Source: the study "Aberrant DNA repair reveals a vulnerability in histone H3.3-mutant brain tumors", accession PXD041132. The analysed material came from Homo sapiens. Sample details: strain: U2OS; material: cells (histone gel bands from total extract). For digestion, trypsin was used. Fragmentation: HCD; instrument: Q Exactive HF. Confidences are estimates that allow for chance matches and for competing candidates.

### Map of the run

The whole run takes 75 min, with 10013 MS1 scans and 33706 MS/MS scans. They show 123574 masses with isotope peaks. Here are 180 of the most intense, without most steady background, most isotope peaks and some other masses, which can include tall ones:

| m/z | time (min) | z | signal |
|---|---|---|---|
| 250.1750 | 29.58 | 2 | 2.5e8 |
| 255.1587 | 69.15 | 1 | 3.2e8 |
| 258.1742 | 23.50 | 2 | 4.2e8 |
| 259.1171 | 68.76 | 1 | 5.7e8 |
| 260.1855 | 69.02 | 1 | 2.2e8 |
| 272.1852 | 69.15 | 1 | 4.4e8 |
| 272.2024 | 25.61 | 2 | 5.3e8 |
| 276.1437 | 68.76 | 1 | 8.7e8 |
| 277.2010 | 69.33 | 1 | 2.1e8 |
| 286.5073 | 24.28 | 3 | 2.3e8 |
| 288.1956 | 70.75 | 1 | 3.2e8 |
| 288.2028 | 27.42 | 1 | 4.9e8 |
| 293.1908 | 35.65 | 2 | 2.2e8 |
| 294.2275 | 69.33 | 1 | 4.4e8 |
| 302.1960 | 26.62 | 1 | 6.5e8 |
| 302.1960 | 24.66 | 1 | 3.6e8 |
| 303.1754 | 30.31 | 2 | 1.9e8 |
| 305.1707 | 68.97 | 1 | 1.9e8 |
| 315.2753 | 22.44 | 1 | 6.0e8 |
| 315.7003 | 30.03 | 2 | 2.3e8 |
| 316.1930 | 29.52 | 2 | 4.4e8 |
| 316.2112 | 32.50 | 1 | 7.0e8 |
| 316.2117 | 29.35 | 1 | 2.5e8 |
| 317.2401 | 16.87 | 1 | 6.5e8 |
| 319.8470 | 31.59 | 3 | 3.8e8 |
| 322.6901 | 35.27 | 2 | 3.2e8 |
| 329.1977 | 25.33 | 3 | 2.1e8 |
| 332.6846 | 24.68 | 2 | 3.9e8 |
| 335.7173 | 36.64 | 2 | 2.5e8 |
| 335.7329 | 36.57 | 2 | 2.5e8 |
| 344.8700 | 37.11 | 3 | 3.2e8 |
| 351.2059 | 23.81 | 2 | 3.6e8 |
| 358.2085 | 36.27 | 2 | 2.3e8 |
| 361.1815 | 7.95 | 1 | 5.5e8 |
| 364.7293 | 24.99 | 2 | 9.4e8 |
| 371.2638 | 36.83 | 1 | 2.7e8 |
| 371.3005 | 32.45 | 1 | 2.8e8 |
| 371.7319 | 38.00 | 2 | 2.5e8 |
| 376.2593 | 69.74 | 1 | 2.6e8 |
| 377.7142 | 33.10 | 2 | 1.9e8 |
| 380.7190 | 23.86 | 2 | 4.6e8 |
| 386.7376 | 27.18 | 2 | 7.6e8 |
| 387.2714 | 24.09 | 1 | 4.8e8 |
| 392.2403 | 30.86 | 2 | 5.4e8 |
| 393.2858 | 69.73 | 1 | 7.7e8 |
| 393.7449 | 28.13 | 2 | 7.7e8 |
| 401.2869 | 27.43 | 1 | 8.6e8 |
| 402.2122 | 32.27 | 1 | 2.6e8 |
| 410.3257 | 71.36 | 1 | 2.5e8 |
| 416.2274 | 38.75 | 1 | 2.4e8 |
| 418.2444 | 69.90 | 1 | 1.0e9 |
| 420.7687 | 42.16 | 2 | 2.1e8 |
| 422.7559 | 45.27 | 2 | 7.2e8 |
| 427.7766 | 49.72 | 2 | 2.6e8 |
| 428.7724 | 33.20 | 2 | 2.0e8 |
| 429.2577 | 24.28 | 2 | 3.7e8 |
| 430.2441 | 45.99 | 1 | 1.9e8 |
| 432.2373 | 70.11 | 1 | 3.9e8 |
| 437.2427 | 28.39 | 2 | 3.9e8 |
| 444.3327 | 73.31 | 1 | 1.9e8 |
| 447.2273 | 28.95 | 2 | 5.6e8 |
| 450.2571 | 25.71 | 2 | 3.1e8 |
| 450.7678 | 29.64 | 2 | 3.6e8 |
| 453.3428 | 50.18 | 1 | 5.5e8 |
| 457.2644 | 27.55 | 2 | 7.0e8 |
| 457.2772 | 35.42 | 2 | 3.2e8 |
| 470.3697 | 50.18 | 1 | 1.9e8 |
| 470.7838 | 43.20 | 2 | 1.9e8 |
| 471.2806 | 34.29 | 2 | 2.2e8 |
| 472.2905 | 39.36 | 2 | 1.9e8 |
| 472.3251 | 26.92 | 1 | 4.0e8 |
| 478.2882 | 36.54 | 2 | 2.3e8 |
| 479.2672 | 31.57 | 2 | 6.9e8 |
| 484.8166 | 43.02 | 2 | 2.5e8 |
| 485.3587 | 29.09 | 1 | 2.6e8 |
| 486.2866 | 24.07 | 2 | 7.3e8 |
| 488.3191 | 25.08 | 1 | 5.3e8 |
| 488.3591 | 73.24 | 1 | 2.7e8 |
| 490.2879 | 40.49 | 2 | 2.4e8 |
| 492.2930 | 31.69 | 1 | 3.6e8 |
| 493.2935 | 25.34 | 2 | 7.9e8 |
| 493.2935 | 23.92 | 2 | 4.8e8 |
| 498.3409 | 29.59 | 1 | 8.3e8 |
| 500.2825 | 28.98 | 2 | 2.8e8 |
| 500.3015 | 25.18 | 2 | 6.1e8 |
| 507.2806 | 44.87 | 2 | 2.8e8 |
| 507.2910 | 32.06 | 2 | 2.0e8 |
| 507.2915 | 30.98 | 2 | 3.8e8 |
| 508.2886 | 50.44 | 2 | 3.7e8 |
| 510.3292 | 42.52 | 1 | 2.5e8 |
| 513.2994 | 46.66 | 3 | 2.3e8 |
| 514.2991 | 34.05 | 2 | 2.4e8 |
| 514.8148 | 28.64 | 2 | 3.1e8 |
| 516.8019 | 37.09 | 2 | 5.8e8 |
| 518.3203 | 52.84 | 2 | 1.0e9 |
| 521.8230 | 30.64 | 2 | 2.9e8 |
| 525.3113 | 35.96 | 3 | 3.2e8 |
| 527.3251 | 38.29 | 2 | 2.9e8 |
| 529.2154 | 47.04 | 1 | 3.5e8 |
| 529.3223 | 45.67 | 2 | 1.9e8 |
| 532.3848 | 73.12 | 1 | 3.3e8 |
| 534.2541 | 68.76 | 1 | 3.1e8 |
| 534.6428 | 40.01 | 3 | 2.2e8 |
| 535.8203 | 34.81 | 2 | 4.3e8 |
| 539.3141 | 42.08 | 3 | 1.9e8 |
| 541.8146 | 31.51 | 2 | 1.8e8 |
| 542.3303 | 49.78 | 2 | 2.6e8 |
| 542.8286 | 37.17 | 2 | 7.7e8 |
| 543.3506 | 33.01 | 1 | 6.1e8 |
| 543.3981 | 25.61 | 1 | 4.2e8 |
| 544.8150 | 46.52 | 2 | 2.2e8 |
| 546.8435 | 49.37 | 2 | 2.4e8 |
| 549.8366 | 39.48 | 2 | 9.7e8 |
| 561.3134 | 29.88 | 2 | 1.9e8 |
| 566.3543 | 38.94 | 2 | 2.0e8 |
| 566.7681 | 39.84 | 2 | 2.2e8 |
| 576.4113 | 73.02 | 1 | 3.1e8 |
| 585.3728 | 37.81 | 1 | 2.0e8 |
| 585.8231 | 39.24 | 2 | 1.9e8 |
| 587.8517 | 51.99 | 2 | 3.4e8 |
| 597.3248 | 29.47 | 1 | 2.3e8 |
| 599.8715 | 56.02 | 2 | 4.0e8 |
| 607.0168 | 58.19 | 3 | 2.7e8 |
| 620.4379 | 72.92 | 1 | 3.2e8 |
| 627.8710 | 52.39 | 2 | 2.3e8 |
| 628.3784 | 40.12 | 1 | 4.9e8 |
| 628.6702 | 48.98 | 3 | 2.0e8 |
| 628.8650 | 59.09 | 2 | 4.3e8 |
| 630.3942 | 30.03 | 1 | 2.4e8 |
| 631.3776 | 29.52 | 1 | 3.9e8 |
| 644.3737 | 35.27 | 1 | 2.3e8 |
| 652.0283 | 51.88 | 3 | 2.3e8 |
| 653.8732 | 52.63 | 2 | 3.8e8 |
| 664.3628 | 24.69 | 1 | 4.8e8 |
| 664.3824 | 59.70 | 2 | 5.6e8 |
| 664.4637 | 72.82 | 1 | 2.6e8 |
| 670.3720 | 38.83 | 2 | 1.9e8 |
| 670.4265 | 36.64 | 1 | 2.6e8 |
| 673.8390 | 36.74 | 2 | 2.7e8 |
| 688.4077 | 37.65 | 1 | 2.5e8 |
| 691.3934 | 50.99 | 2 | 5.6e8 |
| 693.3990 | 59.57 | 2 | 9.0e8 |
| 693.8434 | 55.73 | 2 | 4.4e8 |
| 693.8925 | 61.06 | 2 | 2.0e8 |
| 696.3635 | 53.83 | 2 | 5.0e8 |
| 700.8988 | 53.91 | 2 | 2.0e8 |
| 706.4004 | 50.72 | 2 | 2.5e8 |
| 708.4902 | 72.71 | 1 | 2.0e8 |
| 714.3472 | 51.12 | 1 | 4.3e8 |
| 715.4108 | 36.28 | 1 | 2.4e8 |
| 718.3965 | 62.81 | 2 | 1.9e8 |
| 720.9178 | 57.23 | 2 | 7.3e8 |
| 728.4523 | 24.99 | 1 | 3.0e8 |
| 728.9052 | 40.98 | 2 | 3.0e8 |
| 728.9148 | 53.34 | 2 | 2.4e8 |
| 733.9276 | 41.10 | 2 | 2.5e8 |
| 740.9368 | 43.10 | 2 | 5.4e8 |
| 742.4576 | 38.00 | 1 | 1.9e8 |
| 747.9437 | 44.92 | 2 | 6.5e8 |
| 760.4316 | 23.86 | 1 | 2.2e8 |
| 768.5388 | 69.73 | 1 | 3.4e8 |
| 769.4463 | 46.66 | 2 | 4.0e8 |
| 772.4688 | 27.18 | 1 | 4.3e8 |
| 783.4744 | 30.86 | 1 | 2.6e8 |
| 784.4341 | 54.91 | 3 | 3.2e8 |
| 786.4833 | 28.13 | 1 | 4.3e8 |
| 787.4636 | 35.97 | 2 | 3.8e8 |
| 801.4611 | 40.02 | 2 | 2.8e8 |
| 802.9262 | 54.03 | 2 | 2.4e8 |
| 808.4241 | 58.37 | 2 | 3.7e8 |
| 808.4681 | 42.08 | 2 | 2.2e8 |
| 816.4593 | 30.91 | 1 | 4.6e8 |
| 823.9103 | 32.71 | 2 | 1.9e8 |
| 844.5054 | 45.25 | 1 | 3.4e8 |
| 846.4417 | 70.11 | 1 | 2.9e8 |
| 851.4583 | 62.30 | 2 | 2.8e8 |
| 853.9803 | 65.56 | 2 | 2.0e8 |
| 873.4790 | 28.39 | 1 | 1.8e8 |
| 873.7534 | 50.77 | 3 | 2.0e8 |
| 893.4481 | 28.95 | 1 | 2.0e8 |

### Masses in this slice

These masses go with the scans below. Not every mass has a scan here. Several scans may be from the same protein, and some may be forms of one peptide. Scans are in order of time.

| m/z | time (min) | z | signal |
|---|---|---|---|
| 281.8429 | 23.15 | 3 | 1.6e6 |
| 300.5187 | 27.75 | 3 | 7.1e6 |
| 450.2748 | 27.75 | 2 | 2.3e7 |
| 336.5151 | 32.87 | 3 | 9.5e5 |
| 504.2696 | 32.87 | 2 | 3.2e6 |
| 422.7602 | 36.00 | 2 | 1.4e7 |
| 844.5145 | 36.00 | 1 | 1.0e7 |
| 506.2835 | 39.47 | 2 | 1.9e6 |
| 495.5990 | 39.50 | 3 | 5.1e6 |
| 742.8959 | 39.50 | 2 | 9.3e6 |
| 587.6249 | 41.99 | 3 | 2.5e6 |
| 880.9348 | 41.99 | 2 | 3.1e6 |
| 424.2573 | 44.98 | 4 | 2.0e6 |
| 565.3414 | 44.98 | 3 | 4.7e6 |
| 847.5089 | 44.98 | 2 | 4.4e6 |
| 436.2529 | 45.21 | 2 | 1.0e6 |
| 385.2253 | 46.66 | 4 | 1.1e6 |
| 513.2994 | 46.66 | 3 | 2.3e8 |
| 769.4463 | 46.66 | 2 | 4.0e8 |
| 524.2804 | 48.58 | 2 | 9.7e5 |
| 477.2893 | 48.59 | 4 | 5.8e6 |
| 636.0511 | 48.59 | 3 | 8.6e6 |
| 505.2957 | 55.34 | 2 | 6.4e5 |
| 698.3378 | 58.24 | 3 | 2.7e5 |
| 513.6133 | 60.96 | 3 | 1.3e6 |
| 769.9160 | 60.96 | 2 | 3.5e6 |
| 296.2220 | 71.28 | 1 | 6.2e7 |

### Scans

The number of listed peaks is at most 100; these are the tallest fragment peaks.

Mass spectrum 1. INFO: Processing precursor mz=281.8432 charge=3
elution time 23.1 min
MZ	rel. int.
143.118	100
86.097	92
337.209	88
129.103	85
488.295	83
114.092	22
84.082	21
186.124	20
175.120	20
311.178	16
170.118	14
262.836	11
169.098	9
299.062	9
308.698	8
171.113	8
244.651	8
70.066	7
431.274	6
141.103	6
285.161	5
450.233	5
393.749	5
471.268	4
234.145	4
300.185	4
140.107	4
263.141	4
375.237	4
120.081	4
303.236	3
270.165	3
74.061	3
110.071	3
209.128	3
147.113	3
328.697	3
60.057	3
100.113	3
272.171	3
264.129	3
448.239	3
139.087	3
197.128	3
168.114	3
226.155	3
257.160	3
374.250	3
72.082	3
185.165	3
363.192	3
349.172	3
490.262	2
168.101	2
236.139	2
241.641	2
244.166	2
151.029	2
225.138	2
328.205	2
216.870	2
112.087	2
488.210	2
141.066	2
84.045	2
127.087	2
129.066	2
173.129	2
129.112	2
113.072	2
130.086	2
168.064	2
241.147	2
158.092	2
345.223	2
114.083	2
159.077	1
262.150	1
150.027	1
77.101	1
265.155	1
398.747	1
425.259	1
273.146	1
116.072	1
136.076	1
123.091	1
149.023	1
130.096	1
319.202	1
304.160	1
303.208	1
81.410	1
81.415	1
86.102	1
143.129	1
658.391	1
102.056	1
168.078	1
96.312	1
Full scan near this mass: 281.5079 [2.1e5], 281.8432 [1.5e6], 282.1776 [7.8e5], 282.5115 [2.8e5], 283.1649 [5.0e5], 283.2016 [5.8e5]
Explained peaks: 143.118 a2; 86.097 imm(L/I); 337.209 y7²⁺; 488.295 y5; 84.082 imm(K-NH3); 186.124 GK internal; 175.120 y1; 262.836 y8³⁺; 308.698 y6²⁺; 171.113 b2; 244.651 y5²⁺; 431.274 y4; 393.749 y8²⁺; 471.268 y5-NH3; 300.185 y6-NH3²⁺; 328.697 y7-NH3²⁺; 257.160 GAK internal; 374.250 y3; 236.139 y5-NH3²⁺; 112.087 imm(R-NH3); 129.066 GA internal; 129.112 imm(R); 158.092 y1-NH3; 262.150 b7-H2O²⁺
Candidate: GLGKGGAKR (very high)
From: Histone H4 (H4C1, P62805)

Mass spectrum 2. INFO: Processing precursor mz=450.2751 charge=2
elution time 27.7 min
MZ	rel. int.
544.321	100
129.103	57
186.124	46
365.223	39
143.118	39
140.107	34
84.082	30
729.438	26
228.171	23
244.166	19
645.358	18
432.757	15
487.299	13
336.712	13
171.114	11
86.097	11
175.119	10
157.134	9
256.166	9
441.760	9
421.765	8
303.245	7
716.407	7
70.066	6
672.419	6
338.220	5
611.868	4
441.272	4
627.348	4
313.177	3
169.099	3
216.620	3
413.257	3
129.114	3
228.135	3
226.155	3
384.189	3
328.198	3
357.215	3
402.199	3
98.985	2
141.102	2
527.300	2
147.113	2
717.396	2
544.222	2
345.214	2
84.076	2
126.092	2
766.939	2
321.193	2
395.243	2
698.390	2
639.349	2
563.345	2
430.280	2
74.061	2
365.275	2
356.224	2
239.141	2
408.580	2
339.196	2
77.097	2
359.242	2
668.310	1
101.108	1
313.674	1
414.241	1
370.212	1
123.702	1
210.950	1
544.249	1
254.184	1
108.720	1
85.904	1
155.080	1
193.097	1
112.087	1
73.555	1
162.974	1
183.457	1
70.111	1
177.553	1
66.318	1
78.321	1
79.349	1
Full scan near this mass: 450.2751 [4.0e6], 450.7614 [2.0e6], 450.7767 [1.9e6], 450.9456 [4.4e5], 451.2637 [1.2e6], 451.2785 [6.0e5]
Against scan 1, the neutral mass is about 56.03 Da heavier. Shared peaks include that scan's b2 and y1. Shifted by that mass, divided by the ion's charge: that scan's y3 to 430.280, y4 to 487.299, y5 to 544.321, y6²⁺ to 336.712, y7²⁺ to 365.223.
Explained peaks: 544.321 y5; 186.124 GK internal; 365.223 y7²⁺; 143.118 a2; 84.082 imm(K-NH3); 729.438 y7; 228.171 AK[Propionyl]-CO internal; 487.299 y4; 336.712 y6²⁺; 171.114 b2; 86.097 imm(L/I); 175.119 y1; 256.166 AK[Propionyl] internal; 441.760 precursor-NH3²⁺; 421.765 y8²⁺; 672.419 y6; 338.220 b4-H2O; 441.272 precursor-H2O²⁺; 413.257 b5; 129.114 imm(R); 228.135 b3; 328.198 y6-NH3²⁺; 527.300 y5-NH3; 395.243 b5-H2O; 430.280 y3; 356.224 b4; 359.242 y2; 101.108 imm(K); 370.212 GGAK[Propionyl] internal; 112.087 imm(R-NH3)
Candidate: GLGKGGAK[Propionyl]R (high)
From: Histone H4 (H4C1, P62805)

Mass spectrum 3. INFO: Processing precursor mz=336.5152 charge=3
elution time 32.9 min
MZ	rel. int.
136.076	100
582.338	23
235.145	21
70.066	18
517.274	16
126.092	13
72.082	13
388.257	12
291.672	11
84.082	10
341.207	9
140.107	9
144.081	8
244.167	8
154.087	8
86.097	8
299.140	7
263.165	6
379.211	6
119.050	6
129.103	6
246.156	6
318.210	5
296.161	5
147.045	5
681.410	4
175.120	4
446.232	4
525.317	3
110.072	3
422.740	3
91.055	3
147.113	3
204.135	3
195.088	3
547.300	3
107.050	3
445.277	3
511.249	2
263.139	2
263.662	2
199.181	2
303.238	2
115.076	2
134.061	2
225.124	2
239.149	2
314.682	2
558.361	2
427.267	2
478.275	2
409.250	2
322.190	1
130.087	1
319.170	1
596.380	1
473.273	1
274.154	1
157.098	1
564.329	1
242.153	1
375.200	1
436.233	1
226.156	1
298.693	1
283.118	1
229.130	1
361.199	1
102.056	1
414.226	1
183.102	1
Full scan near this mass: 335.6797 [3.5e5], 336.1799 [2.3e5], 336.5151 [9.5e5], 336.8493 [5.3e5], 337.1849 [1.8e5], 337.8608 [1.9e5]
Explained peaks: 136.076 imm(Y); 582.338 y5; 235.145 YV-CO internal; 72.082 imm(V); 388.257 y3; 291.672 y5²⁺; 84.082 imm(K-NH3); 341.207 y6²⁺; 299.140 a2; 263.165 y4²⁺; 379.211 GHK[Propionyl] internal; 129.103 y1-H2O; 681.410 y6; 525.317 y4; 110.072 imm(H); 422.740 y7²⁺; 147.113 y1; 204.135 y2; 195.088 GH internal; 263.139 YV internal; 478.275 VGHK[Propionyl] internal; 322.190 HK[Propionyl] internal; 130.087 y1-NH3; 157.098 VG internal; 436.233 GHK[Propionyl]G internal; 414.226 y7-NH3²⁺
Candidate: YYVGHK[Propionyl]GK (high)
From: Protein mago nashi homolog 2 (MAGOHB, Q96A72) (or a close relative)

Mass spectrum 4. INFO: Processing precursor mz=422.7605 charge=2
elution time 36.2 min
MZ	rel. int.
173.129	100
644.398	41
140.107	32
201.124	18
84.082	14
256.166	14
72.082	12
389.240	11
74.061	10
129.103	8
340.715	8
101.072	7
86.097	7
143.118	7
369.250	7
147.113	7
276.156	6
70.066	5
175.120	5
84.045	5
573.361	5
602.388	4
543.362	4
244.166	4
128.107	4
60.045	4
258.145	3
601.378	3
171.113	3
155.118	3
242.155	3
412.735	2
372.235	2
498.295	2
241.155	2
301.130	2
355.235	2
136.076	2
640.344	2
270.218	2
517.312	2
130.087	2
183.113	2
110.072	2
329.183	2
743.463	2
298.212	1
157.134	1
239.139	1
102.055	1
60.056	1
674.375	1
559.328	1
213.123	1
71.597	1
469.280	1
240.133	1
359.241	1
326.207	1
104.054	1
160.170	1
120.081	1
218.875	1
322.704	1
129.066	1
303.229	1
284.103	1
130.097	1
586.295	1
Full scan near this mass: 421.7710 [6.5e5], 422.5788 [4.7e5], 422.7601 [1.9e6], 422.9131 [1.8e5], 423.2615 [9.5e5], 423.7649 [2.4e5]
Explained peaks: 173.129 a2; 644.398 y5; 201.124 b2; 84.082 imm(K-NH3); 256.166 AK[Propionyl] internal; 72.082 imm(V); 389.240 y3; 74.061 a1; 129.103 y1-H2O; 86.097 imm(L/I); 143.118 VA-CO internal; 369.250 AK[Propionyl]L internal; 147.113 y1; 276.156 y2; 84.045 imm(E-H2O); 573.361 y4; 244.166 a3; 258.145 y2-H2O; 171.113 VA internal; 372.235 y6²⁺; 498.295 AK[Propionyl]LE internal; 355.235 VAK[Propionyl] internal; 270.218 K[Propionyl]L-CO internal; 130.087 y1-NH3; 183.113 b2-H2O; 743.463 y6; 298.212 K[Propionyl]L internal; 102.055 imm(E); 322.704 y5²⁺
Candidate: TVAK[Propionyl]LEK (high)
From: Tropomyosin alpha-4 chain (TPM4, P67936)

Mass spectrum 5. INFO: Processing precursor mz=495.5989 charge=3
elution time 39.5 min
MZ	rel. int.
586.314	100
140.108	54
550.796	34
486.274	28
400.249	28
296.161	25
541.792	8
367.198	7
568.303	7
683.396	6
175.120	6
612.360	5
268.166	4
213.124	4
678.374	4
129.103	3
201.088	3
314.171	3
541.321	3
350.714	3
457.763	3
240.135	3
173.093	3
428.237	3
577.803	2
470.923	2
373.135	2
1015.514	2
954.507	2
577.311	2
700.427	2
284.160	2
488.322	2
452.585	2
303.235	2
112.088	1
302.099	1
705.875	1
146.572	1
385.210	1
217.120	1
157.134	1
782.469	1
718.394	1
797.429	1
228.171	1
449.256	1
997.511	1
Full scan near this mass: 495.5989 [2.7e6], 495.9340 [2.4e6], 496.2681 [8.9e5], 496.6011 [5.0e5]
Explained peaks: 586.314 y11²⁺; 550.796 y10²⁺; 486.274 y9²⁺; 400.249 y7²⁺; 296.161 b2-H2O; 541.792 y10-H2O²⁺; 367.198 b3-H2O; 683.396 y6-NH3; 175.120 y1; 612.360 y5-NH3; 678.374 y12²⁺; 201.088 AE internal; 314.171 b2; 541.321 y4-NH3; 350.714 y6²⁺; 457.763 y8²⁺; 173.093 AE-CO internal; 428.237 y3-NH3; 577.803 y11-NH3²⁺; 373.135 AEGD internal; 954.507 y9-NH3; 577.311 y11-H2O²⁺; 700.427 y6; 452.585 y12³⁺; 112.088 imm(R-NH3); 302.099 EGD internal; 385.210 b3; 782.469 y7-NH3
Candidate: EK[Propionyl]AEGDVAALNRR (high)
From: Tropomyosin alpha-4 chain (TPM4, P67936)

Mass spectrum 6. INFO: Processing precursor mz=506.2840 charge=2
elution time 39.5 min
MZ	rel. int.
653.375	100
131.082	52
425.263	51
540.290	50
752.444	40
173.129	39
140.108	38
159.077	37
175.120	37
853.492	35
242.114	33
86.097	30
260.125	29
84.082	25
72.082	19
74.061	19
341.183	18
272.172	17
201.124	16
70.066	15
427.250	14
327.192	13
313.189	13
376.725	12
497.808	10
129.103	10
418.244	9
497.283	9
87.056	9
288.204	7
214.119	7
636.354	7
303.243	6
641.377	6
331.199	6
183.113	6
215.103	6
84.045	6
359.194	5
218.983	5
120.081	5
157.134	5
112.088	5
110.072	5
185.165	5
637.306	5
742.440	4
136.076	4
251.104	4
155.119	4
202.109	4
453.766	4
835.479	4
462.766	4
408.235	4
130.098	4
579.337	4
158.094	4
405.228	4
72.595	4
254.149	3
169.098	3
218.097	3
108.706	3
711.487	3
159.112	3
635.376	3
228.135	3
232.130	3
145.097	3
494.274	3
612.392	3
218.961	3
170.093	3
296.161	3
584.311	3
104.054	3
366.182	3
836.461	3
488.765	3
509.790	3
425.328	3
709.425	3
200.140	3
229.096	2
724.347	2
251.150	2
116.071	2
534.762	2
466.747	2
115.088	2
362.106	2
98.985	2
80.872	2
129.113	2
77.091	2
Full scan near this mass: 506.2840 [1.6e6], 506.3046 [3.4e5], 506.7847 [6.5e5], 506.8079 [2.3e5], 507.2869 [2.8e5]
Explained peaks: 653.375 y5; 131.082 a2; 425.263 y3; 540.290 y4; 752.444 y6; 173.129 TV-CO internal; 159.077 b2; 175.120 y1; 853.492 y7; 242.114 b3-H2O; 86.097 imm(L/I); 260.125 b3; 72.082 imm(V); 74.061 imm(T); 341.183 b4-H2O; 201.124 TV internal; 427.250 y7²⁺; 327.192 y5²⁺; 376.725 y6²⁺; 418.244 y7-H2O²⁺; 497.283 precursor-H2O²⁺; 288.204 y2; 636.354 y5-NH3; 331.199 a4; 183.113 TV-H2O internal; 359.194 b4; 112.088 imm(R-NH3); 110.072 imm(H); 453.766 y8-H2O²⁺; 835.479 y7-H2O; 462.766 y8²⁺; 408.235 y3-NH3; 158.094 y1-NH3; 232.130 a3; 366.182 IDH internal; 836.461 y7-NH3; 251.150 HL internal; 129.113 imm(R)
Candidate: SATVIDHLR (very high)
From: Dimethyladenosine transferase 2, mitochondrial (TFB2M, Q9H5Q4)

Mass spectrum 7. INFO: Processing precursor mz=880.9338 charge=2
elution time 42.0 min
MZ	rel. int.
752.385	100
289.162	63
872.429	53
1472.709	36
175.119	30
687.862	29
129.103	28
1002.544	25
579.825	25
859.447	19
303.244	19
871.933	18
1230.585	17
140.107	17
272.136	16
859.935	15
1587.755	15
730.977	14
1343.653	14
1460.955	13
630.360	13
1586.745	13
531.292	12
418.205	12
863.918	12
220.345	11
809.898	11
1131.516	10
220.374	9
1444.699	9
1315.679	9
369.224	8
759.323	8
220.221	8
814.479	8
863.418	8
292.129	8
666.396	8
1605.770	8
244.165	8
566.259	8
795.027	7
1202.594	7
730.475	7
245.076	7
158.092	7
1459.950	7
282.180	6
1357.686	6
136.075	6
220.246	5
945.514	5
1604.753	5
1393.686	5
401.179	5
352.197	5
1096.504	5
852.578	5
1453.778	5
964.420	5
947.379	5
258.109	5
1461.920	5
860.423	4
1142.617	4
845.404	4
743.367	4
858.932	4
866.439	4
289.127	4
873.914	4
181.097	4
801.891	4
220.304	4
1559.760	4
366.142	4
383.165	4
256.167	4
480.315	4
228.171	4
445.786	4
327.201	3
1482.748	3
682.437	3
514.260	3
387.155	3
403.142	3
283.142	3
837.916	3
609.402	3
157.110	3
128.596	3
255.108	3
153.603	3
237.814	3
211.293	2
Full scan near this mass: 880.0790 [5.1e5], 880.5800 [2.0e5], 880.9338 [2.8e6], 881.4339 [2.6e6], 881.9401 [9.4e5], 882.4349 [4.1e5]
Explained peaks: 752.385 y12²⁺; 289.162 y2; 872.429 precursor-NH3²⁺; 1472.709 b13; 175.119 y1; 687.862 y11²⁺; 1002.544 y8; 579.825 y9²⁺; 871.933 precursor-H2O²⁺; 1230.585 b11; 272.136 y2-NH3; 1587.755 b14 13C; 1343.653 b12; 630.360 y5; 1586.745 b14; 531.292 y4; 418.205 y3; 809.898 y13²⁺; 1131.516 b10; 759.323 b7; 814.479 y6; 566.259 b10²⁺; 245.076 DE internal; 158.092 y1-NH3; 1357.686 y11-NH3; 945.514 y7; 401.179 y3-NH3; 947.379 b9; 258.109 b3; 514.260 y4-NH3; 387.155 b4; 157.110 y1-H2O
Candidate: AADESERGMK[Propionyl]VIENR (high)
From: Tropomyosin alpha-4 chain (TPM4, P67936) (or a close relative)

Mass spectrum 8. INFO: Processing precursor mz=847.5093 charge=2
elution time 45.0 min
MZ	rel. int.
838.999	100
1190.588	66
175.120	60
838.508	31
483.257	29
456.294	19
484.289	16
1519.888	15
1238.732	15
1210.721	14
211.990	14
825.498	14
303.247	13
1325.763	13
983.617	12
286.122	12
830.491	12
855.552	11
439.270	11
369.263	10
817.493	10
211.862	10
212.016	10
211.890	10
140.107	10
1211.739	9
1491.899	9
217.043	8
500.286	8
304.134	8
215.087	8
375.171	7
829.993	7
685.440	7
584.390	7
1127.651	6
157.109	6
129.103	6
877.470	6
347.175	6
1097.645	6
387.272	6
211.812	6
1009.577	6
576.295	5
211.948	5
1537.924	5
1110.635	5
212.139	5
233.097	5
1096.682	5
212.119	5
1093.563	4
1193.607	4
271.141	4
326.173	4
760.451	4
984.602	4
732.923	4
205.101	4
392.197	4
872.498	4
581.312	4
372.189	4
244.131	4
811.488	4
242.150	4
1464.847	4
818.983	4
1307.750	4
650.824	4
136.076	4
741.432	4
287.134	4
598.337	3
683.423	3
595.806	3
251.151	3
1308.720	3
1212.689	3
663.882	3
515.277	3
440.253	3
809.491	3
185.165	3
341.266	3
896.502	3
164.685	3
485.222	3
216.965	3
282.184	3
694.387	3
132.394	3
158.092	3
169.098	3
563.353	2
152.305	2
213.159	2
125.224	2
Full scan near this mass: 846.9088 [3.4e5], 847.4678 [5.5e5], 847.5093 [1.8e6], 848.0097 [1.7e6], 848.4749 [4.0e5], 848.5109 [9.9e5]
Explained peaks: 838.999 precursor-NH3²⁺; 175.120 y1; 838.508 precursor-H2O²⁺; 456.294 y4; 484.289 b4; 1519.888 b14; 1238.732 b11; 1210.721 y11; 1325.763 y12; 983.617 y9; 855.552 y8; 439.270 y4-NH3; 369.263 b3; 1491.899 a14; 685.440 y6; 584.390 y5; 157.109 y1-H2O; 1009.577 b9; 1110.635 b10; 1096.682 y10; 760.451 b14²⁺; 732.923 y13-NH3²⁺; 581.312 b5-NH3; 242.150 IQ internal; 1464.847 y13-NH3; 1307.750 y12-H2O; 741.432 y13²⁺; 598.337 b5; 1308.720 y12-NH3; 185.165 a2; 341.266 a3; 896.502 b8; 282.184 PAI internal; 694.387 b6-NH3; 158.092 y1-NH3; 169.098 PA internal; 213.159 b2
Candidate: VLRDNIQGITKPAIR (very high)
From: Histone H4 (H4C1, P62805)

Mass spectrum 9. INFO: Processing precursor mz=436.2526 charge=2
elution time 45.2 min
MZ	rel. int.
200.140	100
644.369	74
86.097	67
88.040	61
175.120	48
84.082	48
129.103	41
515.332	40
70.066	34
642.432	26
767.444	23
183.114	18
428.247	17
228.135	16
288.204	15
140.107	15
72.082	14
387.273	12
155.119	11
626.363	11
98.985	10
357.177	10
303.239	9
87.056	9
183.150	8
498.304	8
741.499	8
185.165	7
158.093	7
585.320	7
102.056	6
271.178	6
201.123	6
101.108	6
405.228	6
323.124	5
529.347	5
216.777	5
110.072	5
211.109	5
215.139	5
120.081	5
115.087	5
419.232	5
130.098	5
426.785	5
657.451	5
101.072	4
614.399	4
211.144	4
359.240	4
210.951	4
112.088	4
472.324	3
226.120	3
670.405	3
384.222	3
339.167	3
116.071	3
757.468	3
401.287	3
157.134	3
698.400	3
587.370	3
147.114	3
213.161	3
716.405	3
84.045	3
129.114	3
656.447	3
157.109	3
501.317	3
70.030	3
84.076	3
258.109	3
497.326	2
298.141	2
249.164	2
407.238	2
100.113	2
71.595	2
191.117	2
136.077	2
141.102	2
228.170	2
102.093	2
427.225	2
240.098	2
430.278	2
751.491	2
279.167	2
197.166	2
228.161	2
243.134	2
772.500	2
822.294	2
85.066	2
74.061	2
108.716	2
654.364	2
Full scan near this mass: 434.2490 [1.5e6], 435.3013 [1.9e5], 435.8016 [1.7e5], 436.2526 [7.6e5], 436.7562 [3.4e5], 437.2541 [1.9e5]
Explained peaks: 200.140 a2; 644.369 y5; 86.097 imm(L/I); 175.120 y1; 515.332 y4; 228.135 b2; 288.204 y2; 72.082 imm(V); 387.273 y3; 626.363 y5-H2O; 357.177 b3; 87.056 a1; 498.304 y4-NH3; 185.165 VL-CO internal; 158.093 y1-NH3; 102.056 imm(E); 271.178 y2-NH3; 211.109 b2-NH3; 215.139 LE-CO internal; 101.072 imm(Q); 112.088 imm(R-NH3); 339.167 b3-H2O; 757.468 y6; 213.161 VL internal; 84.045 imm(E-H2O); 129.114 imm(R); 157.109 y1-H2O; 258.109 EQ internal; 240.098 EQ-H2O internal; 243.134 LE internal
Candidate: NLEQVLR (high)

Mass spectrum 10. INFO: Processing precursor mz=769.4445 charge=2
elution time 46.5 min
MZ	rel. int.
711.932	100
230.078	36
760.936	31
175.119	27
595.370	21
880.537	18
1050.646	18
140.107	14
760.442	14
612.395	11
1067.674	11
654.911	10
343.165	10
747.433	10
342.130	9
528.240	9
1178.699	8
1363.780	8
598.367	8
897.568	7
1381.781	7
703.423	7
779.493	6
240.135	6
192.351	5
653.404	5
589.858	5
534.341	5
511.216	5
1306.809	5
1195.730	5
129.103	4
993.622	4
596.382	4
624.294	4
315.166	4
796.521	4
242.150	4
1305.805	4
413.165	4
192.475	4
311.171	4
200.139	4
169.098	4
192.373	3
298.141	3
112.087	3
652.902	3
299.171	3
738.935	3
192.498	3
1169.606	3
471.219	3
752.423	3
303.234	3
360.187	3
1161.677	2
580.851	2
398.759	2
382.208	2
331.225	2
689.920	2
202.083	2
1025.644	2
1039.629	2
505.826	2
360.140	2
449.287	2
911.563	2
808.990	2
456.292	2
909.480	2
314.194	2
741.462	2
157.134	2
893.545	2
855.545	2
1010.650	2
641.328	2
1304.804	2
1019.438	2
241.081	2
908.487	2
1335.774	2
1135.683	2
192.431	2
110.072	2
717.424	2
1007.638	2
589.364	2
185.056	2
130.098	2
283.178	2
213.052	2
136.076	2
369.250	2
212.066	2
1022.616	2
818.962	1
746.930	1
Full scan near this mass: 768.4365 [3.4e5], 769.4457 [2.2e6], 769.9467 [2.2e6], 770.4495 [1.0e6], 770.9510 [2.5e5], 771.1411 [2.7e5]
Explained peaks: 711.932 y12²⁺; 230.078 b2; 760.936 precursor-NH3²⁺; 175.119 y1; 595.370 y5-NH3; 880.537 y7-NH3; 1050.646 y9-NH3; 760.442 precursor-H2O²⁺; 612.395 y5; 1067.674 y9; 654.911 y11²⁺; 343.165 b3; 528.240 b5; 1178.699 y10-NH3; 1363.780 b12; 598.367 y10²⁺; 897.568 y7; 703.423 y12-NH3²⁺; 779.493 y6-NH3; 589.858 y10-NH3²⁺; 534.341 y9²⁺; 511.216 b5-NH3; 1195.730 y10; 993.622 y8-NH3; 624.294 b6-NH3; 315.166 a3; 796.521 y6; 242.150 IQ internal; 169.098 PA internal; 112.087 imm(R-NH3); 299.171 IQG internal; 471.219 b4; 398.759 y6²⁺; 331.225 y2; 202.083 a2; 505.826 y8²⁺; 449.287 y7²⁺; 909.480 b8-NH3; 314.194 y2-NH3; 1010.650 y8; 641.328 b6; 908.487 b8-H2O; 1335.774 a12; 589.364 y10-H2O²⁺; 213.052 b2-NH3; 212.066 b2-H2O
Candidate: DNIQGITK[Propionyl]PAIRR (high)
From: Histone H4 (H4C1, P62805)

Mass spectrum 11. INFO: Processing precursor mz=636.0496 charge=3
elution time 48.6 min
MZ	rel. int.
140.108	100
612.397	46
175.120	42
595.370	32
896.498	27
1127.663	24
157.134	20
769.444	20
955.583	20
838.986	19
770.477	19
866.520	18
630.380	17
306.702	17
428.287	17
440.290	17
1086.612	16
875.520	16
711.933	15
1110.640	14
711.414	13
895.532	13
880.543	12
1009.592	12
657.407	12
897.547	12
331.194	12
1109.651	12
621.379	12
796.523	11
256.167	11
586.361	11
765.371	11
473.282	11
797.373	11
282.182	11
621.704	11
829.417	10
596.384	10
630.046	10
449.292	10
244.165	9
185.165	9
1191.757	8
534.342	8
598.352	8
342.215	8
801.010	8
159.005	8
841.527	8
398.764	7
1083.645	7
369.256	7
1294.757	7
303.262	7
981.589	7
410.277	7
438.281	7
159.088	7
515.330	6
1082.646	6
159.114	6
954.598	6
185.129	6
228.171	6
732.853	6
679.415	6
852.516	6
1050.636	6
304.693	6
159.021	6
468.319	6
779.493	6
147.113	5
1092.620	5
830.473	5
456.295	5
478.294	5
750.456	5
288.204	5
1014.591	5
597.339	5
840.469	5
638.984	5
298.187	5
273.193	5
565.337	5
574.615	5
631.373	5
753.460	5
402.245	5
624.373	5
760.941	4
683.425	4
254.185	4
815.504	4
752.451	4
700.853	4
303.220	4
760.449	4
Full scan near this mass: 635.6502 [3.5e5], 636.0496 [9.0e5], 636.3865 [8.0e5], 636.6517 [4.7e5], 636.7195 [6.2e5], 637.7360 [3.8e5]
Against scan 10, this peptide measures about 368.25 Da heavier. Shared peaks include that scan's y1, y5, y6, y6²⁺, y7²⁺, y9²⁺ and y12²⁺. Shifted by that mass: that scan's b3 to 711.414 (b6 here), b5 to 896.498 (b8 here), b6 to 1009.592 (b9 here).
Explained peaks: 612.397 y5; 175.120 y1; 595.370 y5-NH3; 896.498 b8; 769.444 y13²⁺; 838.986 y14-NH3²⁺; 866.520 b15²⁺; 630.380 precursor-NH3³⁺; 306.702 y5²⁺; 711.933 y12²⁺; 1110.640 b10; 711.414 b6; 895.532 y15-NH3²⁺; 880.543 y7-NH3; 1009.592 b9; 897.547 y7; 796.523 y6; 282.182 PAI internal; 630.046 precursor-H2O³⁺; 449.292 y7²⁺; 185.165 a2; 534.342 y9²⁺; 398.764 y6²⁺; 369.256 b3; 1294.757 b11; 981.589 a9; 438.281 PAIR internal; 1050.636 y9-NH3; 779.493 y6-NH3; 1092.620 b10-H2O; 298.187 y5-NH3²⁺; 565.337 y14³⁺; 760.941 y13-NH3²⁺; 683.425 a6; 760.449 y13-H2O²⁺
Candidate: VLRDNIQGITK[Propionyl]PAIRR (high)
From: Histone H4 (H4C1, P62805)

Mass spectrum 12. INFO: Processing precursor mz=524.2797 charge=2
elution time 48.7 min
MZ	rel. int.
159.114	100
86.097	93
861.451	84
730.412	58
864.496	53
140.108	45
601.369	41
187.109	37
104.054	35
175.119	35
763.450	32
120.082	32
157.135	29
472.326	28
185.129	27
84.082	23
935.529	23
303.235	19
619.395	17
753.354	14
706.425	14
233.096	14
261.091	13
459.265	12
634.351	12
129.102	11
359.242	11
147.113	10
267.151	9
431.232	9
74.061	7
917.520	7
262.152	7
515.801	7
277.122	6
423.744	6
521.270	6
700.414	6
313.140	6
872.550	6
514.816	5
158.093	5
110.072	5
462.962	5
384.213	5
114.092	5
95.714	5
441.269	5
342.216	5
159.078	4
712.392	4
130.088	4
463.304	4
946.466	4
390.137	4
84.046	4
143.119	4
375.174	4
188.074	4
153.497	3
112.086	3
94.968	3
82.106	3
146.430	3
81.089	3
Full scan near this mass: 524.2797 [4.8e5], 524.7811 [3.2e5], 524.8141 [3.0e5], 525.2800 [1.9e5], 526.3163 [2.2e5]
Explained peaks: 159.114 a2; 86.097 imm(L/I); 861.451 y6; 730.412 y5; 601.369 y4; 187.109 b2; 104.054 imm(M); 175.119 y1; 472.326 y3; 233.096 ME-CO internal; 261.091 ME internal; 359.242 y2; 431.232 y6²⁺; 158.093 y1-NH3; 342.216 y2-NH3; 390.137 MEE internal; 84.046 imm(E-H2O); 112.086 imm(R-NH3)
Candidate: SVMEELK[Propionyl]R (high)
From: Protein mago nashi homolog 2 (MAGOHB, Q96A72) (or a close relative)

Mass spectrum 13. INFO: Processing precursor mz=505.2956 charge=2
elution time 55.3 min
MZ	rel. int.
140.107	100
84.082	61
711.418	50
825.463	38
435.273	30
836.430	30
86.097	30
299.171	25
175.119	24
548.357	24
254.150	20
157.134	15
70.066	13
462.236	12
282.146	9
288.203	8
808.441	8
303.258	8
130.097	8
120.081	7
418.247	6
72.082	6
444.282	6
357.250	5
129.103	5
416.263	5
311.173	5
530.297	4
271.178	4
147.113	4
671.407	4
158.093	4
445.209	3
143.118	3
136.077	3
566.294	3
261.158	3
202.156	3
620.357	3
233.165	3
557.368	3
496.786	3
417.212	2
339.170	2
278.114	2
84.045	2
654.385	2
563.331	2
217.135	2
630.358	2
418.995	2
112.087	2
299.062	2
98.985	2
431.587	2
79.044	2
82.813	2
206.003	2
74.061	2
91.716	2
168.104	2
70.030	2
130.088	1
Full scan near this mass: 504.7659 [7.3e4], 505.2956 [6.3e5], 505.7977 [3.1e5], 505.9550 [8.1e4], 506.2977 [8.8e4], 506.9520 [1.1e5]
Explained peaks: 711.418 y5; 825.463 y6; 435.273 y3; 86.097 imm(L/I); 299.171 b2; 175.119 y1; 548.357 y4; 157.134 a1; 462.236 b3; 282.146 b2-NH3; 288.203 y2; 808.441 y6-NH3; 120.081 imm(F); 271.178 a2; 158.093 y1-NH3; 445.209 b3-NH3; 136.077 imm(Y); 261.158 IF internal; 233.165 IF-CO internal; 496.786 precursor-NH3²⁺; 278.114 NY internal; 112.087 imm(R-NH3)
Candidate: K[Propionyl]NYIFLR (moderate); or [Propionyl]-KNYIFLR (very low)
From: mRNA export factor RAE1 (RAE1, P78406)

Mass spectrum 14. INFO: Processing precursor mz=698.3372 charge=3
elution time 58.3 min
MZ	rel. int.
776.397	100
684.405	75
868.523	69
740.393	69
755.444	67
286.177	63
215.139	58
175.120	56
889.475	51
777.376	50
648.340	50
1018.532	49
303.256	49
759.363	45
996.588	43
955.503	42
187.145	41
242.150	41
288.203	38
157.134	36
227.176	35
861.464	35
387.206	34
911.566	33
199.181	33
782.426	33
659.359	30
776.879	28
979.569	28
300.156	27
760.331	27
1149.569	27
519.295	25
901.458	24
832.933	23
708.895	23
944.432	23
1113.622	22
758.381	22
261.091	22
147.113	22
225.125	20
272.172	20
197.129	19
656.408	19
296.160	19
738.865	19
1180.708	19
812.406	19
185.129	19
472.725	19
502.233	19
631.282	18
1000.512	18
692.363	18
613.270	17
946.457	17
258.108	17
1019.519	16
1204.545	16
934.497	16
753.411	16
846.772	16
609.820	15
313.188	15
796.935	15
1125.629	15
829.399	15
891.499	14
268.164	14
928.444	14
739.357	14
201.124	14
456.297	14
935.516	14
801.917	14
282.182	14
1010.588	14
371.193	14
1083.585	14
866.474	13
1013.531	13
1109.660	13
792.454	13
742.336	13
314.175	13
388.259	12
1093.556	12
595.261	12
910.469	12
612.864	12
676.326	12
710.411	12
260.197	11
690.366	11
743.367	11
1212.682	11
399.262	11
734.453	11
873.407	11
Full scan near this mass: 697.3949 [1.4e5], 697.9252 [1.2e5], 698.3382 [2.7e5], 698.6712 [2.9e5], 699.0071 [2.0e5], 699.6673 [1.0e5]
Explained peaks: 776.397 y6; 889.475 y7; 648.340 y5; 1018.532 y8; 759.363 y6-NH3; 387.206 b3; 760.331 b6; 1149.569 y9; 519.295 y4; 944.432 b7; 758.381 y6-H2O; 147.113 y1; 472.725 b7²⁺; 502.233 b4; 631.282 b5; 1000.512 y8-H2O; 613.270 b5-H2O; 1204.545 b9; 371.193 ELQ internal; 388.259 y3; 260.197 y2
Candidate: AMK[Propionyl]DEEK[Propionyl]MELQEMQLK (low); or AMK[Propionyl]DEEK[Propionyl]MEIQEMQLK (low)
From: Tropomyosin alpha-4 chain (TPM4, P67936) (or a close relative)

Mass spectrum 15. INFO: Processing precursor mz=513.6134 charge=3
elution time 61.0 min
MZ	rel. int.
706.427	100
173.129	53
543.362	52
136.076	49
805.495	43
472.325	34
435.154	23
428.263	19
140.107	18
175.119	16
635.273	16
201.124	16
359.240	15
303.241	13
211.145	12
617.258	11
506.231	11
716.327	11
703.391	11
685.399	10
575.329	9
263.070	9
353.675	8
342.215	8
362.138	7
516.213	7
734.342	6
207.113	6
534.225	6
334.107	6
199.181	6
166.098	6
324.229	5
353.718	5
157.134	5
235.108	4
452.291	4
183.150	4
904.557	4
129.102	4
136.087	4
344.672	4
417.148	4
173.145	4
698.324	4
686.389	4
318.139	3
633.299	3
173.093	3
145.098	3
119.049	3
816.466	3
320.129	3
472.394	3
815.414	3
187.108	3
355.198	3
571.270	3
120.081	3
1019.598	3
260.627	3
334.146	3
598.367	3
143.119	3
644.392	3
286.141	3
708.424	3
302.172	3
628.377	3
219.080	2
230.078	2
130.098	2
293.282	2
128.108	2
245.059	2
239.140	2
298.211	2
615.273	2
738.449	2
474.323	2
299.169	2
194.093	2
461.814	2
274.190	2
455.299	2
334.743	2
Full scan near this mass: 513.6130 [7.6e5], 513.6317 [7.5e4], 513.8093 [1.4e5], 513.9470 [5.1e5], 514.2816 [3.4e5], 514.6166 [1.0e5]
Explained peaks: 706.427 y5; 173.129 a2; 543.362 y4; 136.076 imm(Y); 805.495 y6; 472.325 y3; 435.154 TAM[Oxidation]D internal; 175.119 y1; 635.273 b6; 201.124 b2; 359.240 y2; 617.258 b6-H2O; 716.327 b7-H2O; 263.070 M[Oxidation]D internal; 342.215 y2-NH3; 362.138 M[Oxidation]DV internal; 734.342 b7; 207.113 YA-CO internal; 334.107 AM[Oxidation]D internal; 353.718 y5²⁺; 235.108 YA internal; 904.557 y7; 173.093 TA internal; 145.098 TA-CO internal; 320.129 TAM[Oxidation] internal; 355.198 b4-H2O; 571.270 b6-CH4SO; 1019.598 y8; 302.172 b3; 219.080 AM[Oxidation] internal; 298.211 LK[Propionyl] internal; 455.299 y3-NH3
Candidate: TVTAM[Oxidation]DVVYALK[Propionyl]R (high)
From: Histone H4 (H4C1, P62805)

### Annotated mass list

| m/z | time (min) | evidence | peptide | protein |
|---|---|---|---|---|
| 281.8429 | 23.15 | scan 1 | GLGKGGAKR | H4C1 |
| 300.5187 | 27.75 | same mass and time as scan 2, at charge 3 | GLGKGGAK[Propionyl]R | H4C1 |
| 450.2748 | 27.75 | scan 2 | GLGKGGAK[Propionyl]R | H4C1 |
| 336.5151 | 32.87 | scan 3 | YYVGHK[Propionyl]GK | MAGOHB (or a close relative) |
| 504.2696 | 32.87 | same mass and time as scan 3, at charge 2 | YYVGHK[Propionyl]GK | MAGOHB (or a close relative) |
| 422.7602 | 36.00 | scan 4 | TVAK[Propionyl]LEK | TPM4 |
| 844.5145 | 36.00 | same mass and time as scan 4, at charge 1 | TVAK[Propionyl]LEK | TPM4 |
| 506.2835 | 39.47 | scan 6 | SATVIDHLR | TFB2M |
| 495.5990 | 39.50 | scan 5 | EK[Propionyl]AEGDVAALNRR | TPM4 |
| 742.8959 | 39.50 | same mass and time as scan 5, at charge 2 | EK[Propionyl]AEGDVAALNRR | TPM4 |
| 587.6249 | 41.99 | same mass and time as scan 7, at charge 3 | AADESERGMK[Propionyl]VIENR | TPM4 (or a close relative) |
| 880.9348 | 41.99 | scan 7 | AADESERGMK[Propionyl]VIENR | TPM4 (or a close relative) |
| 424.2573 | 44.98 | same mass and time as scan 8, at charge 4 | VLRDNIQGITKPAIR | H4C1 |
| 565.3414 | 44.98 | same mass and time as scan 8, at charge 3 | VLRDNIQGITKPAIR | H4C1 |
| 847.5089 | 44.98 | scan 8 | VLRDNIQGITKPAIR | H4C1 |
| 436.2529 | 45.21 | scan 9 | NLEQVLR | - |
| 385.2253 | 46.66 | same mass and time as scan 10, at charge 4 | DNIQGITK[Propionyl]PAIRR | H4C1 |
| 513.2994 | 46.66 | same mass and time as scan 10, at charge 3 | DNIQGITK[Propionyl]PAIRR | H4C1 |
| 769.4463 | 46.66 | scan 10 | DNIQGITK[Propionyl]PAIRR | H4C1 |
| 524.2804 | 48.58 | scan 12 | SVMEELK[Propionyl]R | MAGOHB (or a close relative) |
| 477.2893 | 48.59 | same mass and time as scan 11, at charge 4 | VLRDNIQGITK[Propionyl]PAIRR | H4C1 |
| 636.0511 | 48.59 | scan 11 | VLRDNIQGITK[Propionyl]PAIRR | H4C1 |
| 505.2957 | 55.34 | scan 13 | K[Propionyl]NYIFLR (site uncertain) | RAE1 |
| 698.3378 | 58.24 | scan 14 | AMK[Propionyl]DEEK[Propionyl]MELQEMQLK (I or L uncertain) | TPM4 (or a close relative) |
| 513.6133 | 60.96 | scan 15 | TVTAM[Oxidation]DVVYALK[Propionyl]R | H4C1 |
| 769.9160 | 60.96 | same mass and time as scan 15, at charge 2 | TVTAM[Oxidation]DVVYALK[Propionyl]R | H4C1 |
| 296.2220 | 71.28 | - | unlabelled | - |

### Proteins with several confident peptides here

- Scans 1, 2, 8, 10, 11 and 15: 5 peptides of Histone H4 (H4C1, P62805). These scans cover residues 10-18, 22-37 and 81-93 of its 103 residues.
- Scans 3 and 12: 2 peptides of Protein mago nashi homolog 2 (MAGOHB, Q96A72). These scans cover residues 11-18 and 57-64 of its 148 residues. Each could also come from a close relative.
- Scans 4, 5, 7 and 14: 4 peptides of Tropomyosin alpha-4 chain (TPM4, P67936). These scans cover residues 43-55, 83-113 and 209-215 of its 248 residues. 2 of the peptides could also come from a close relative.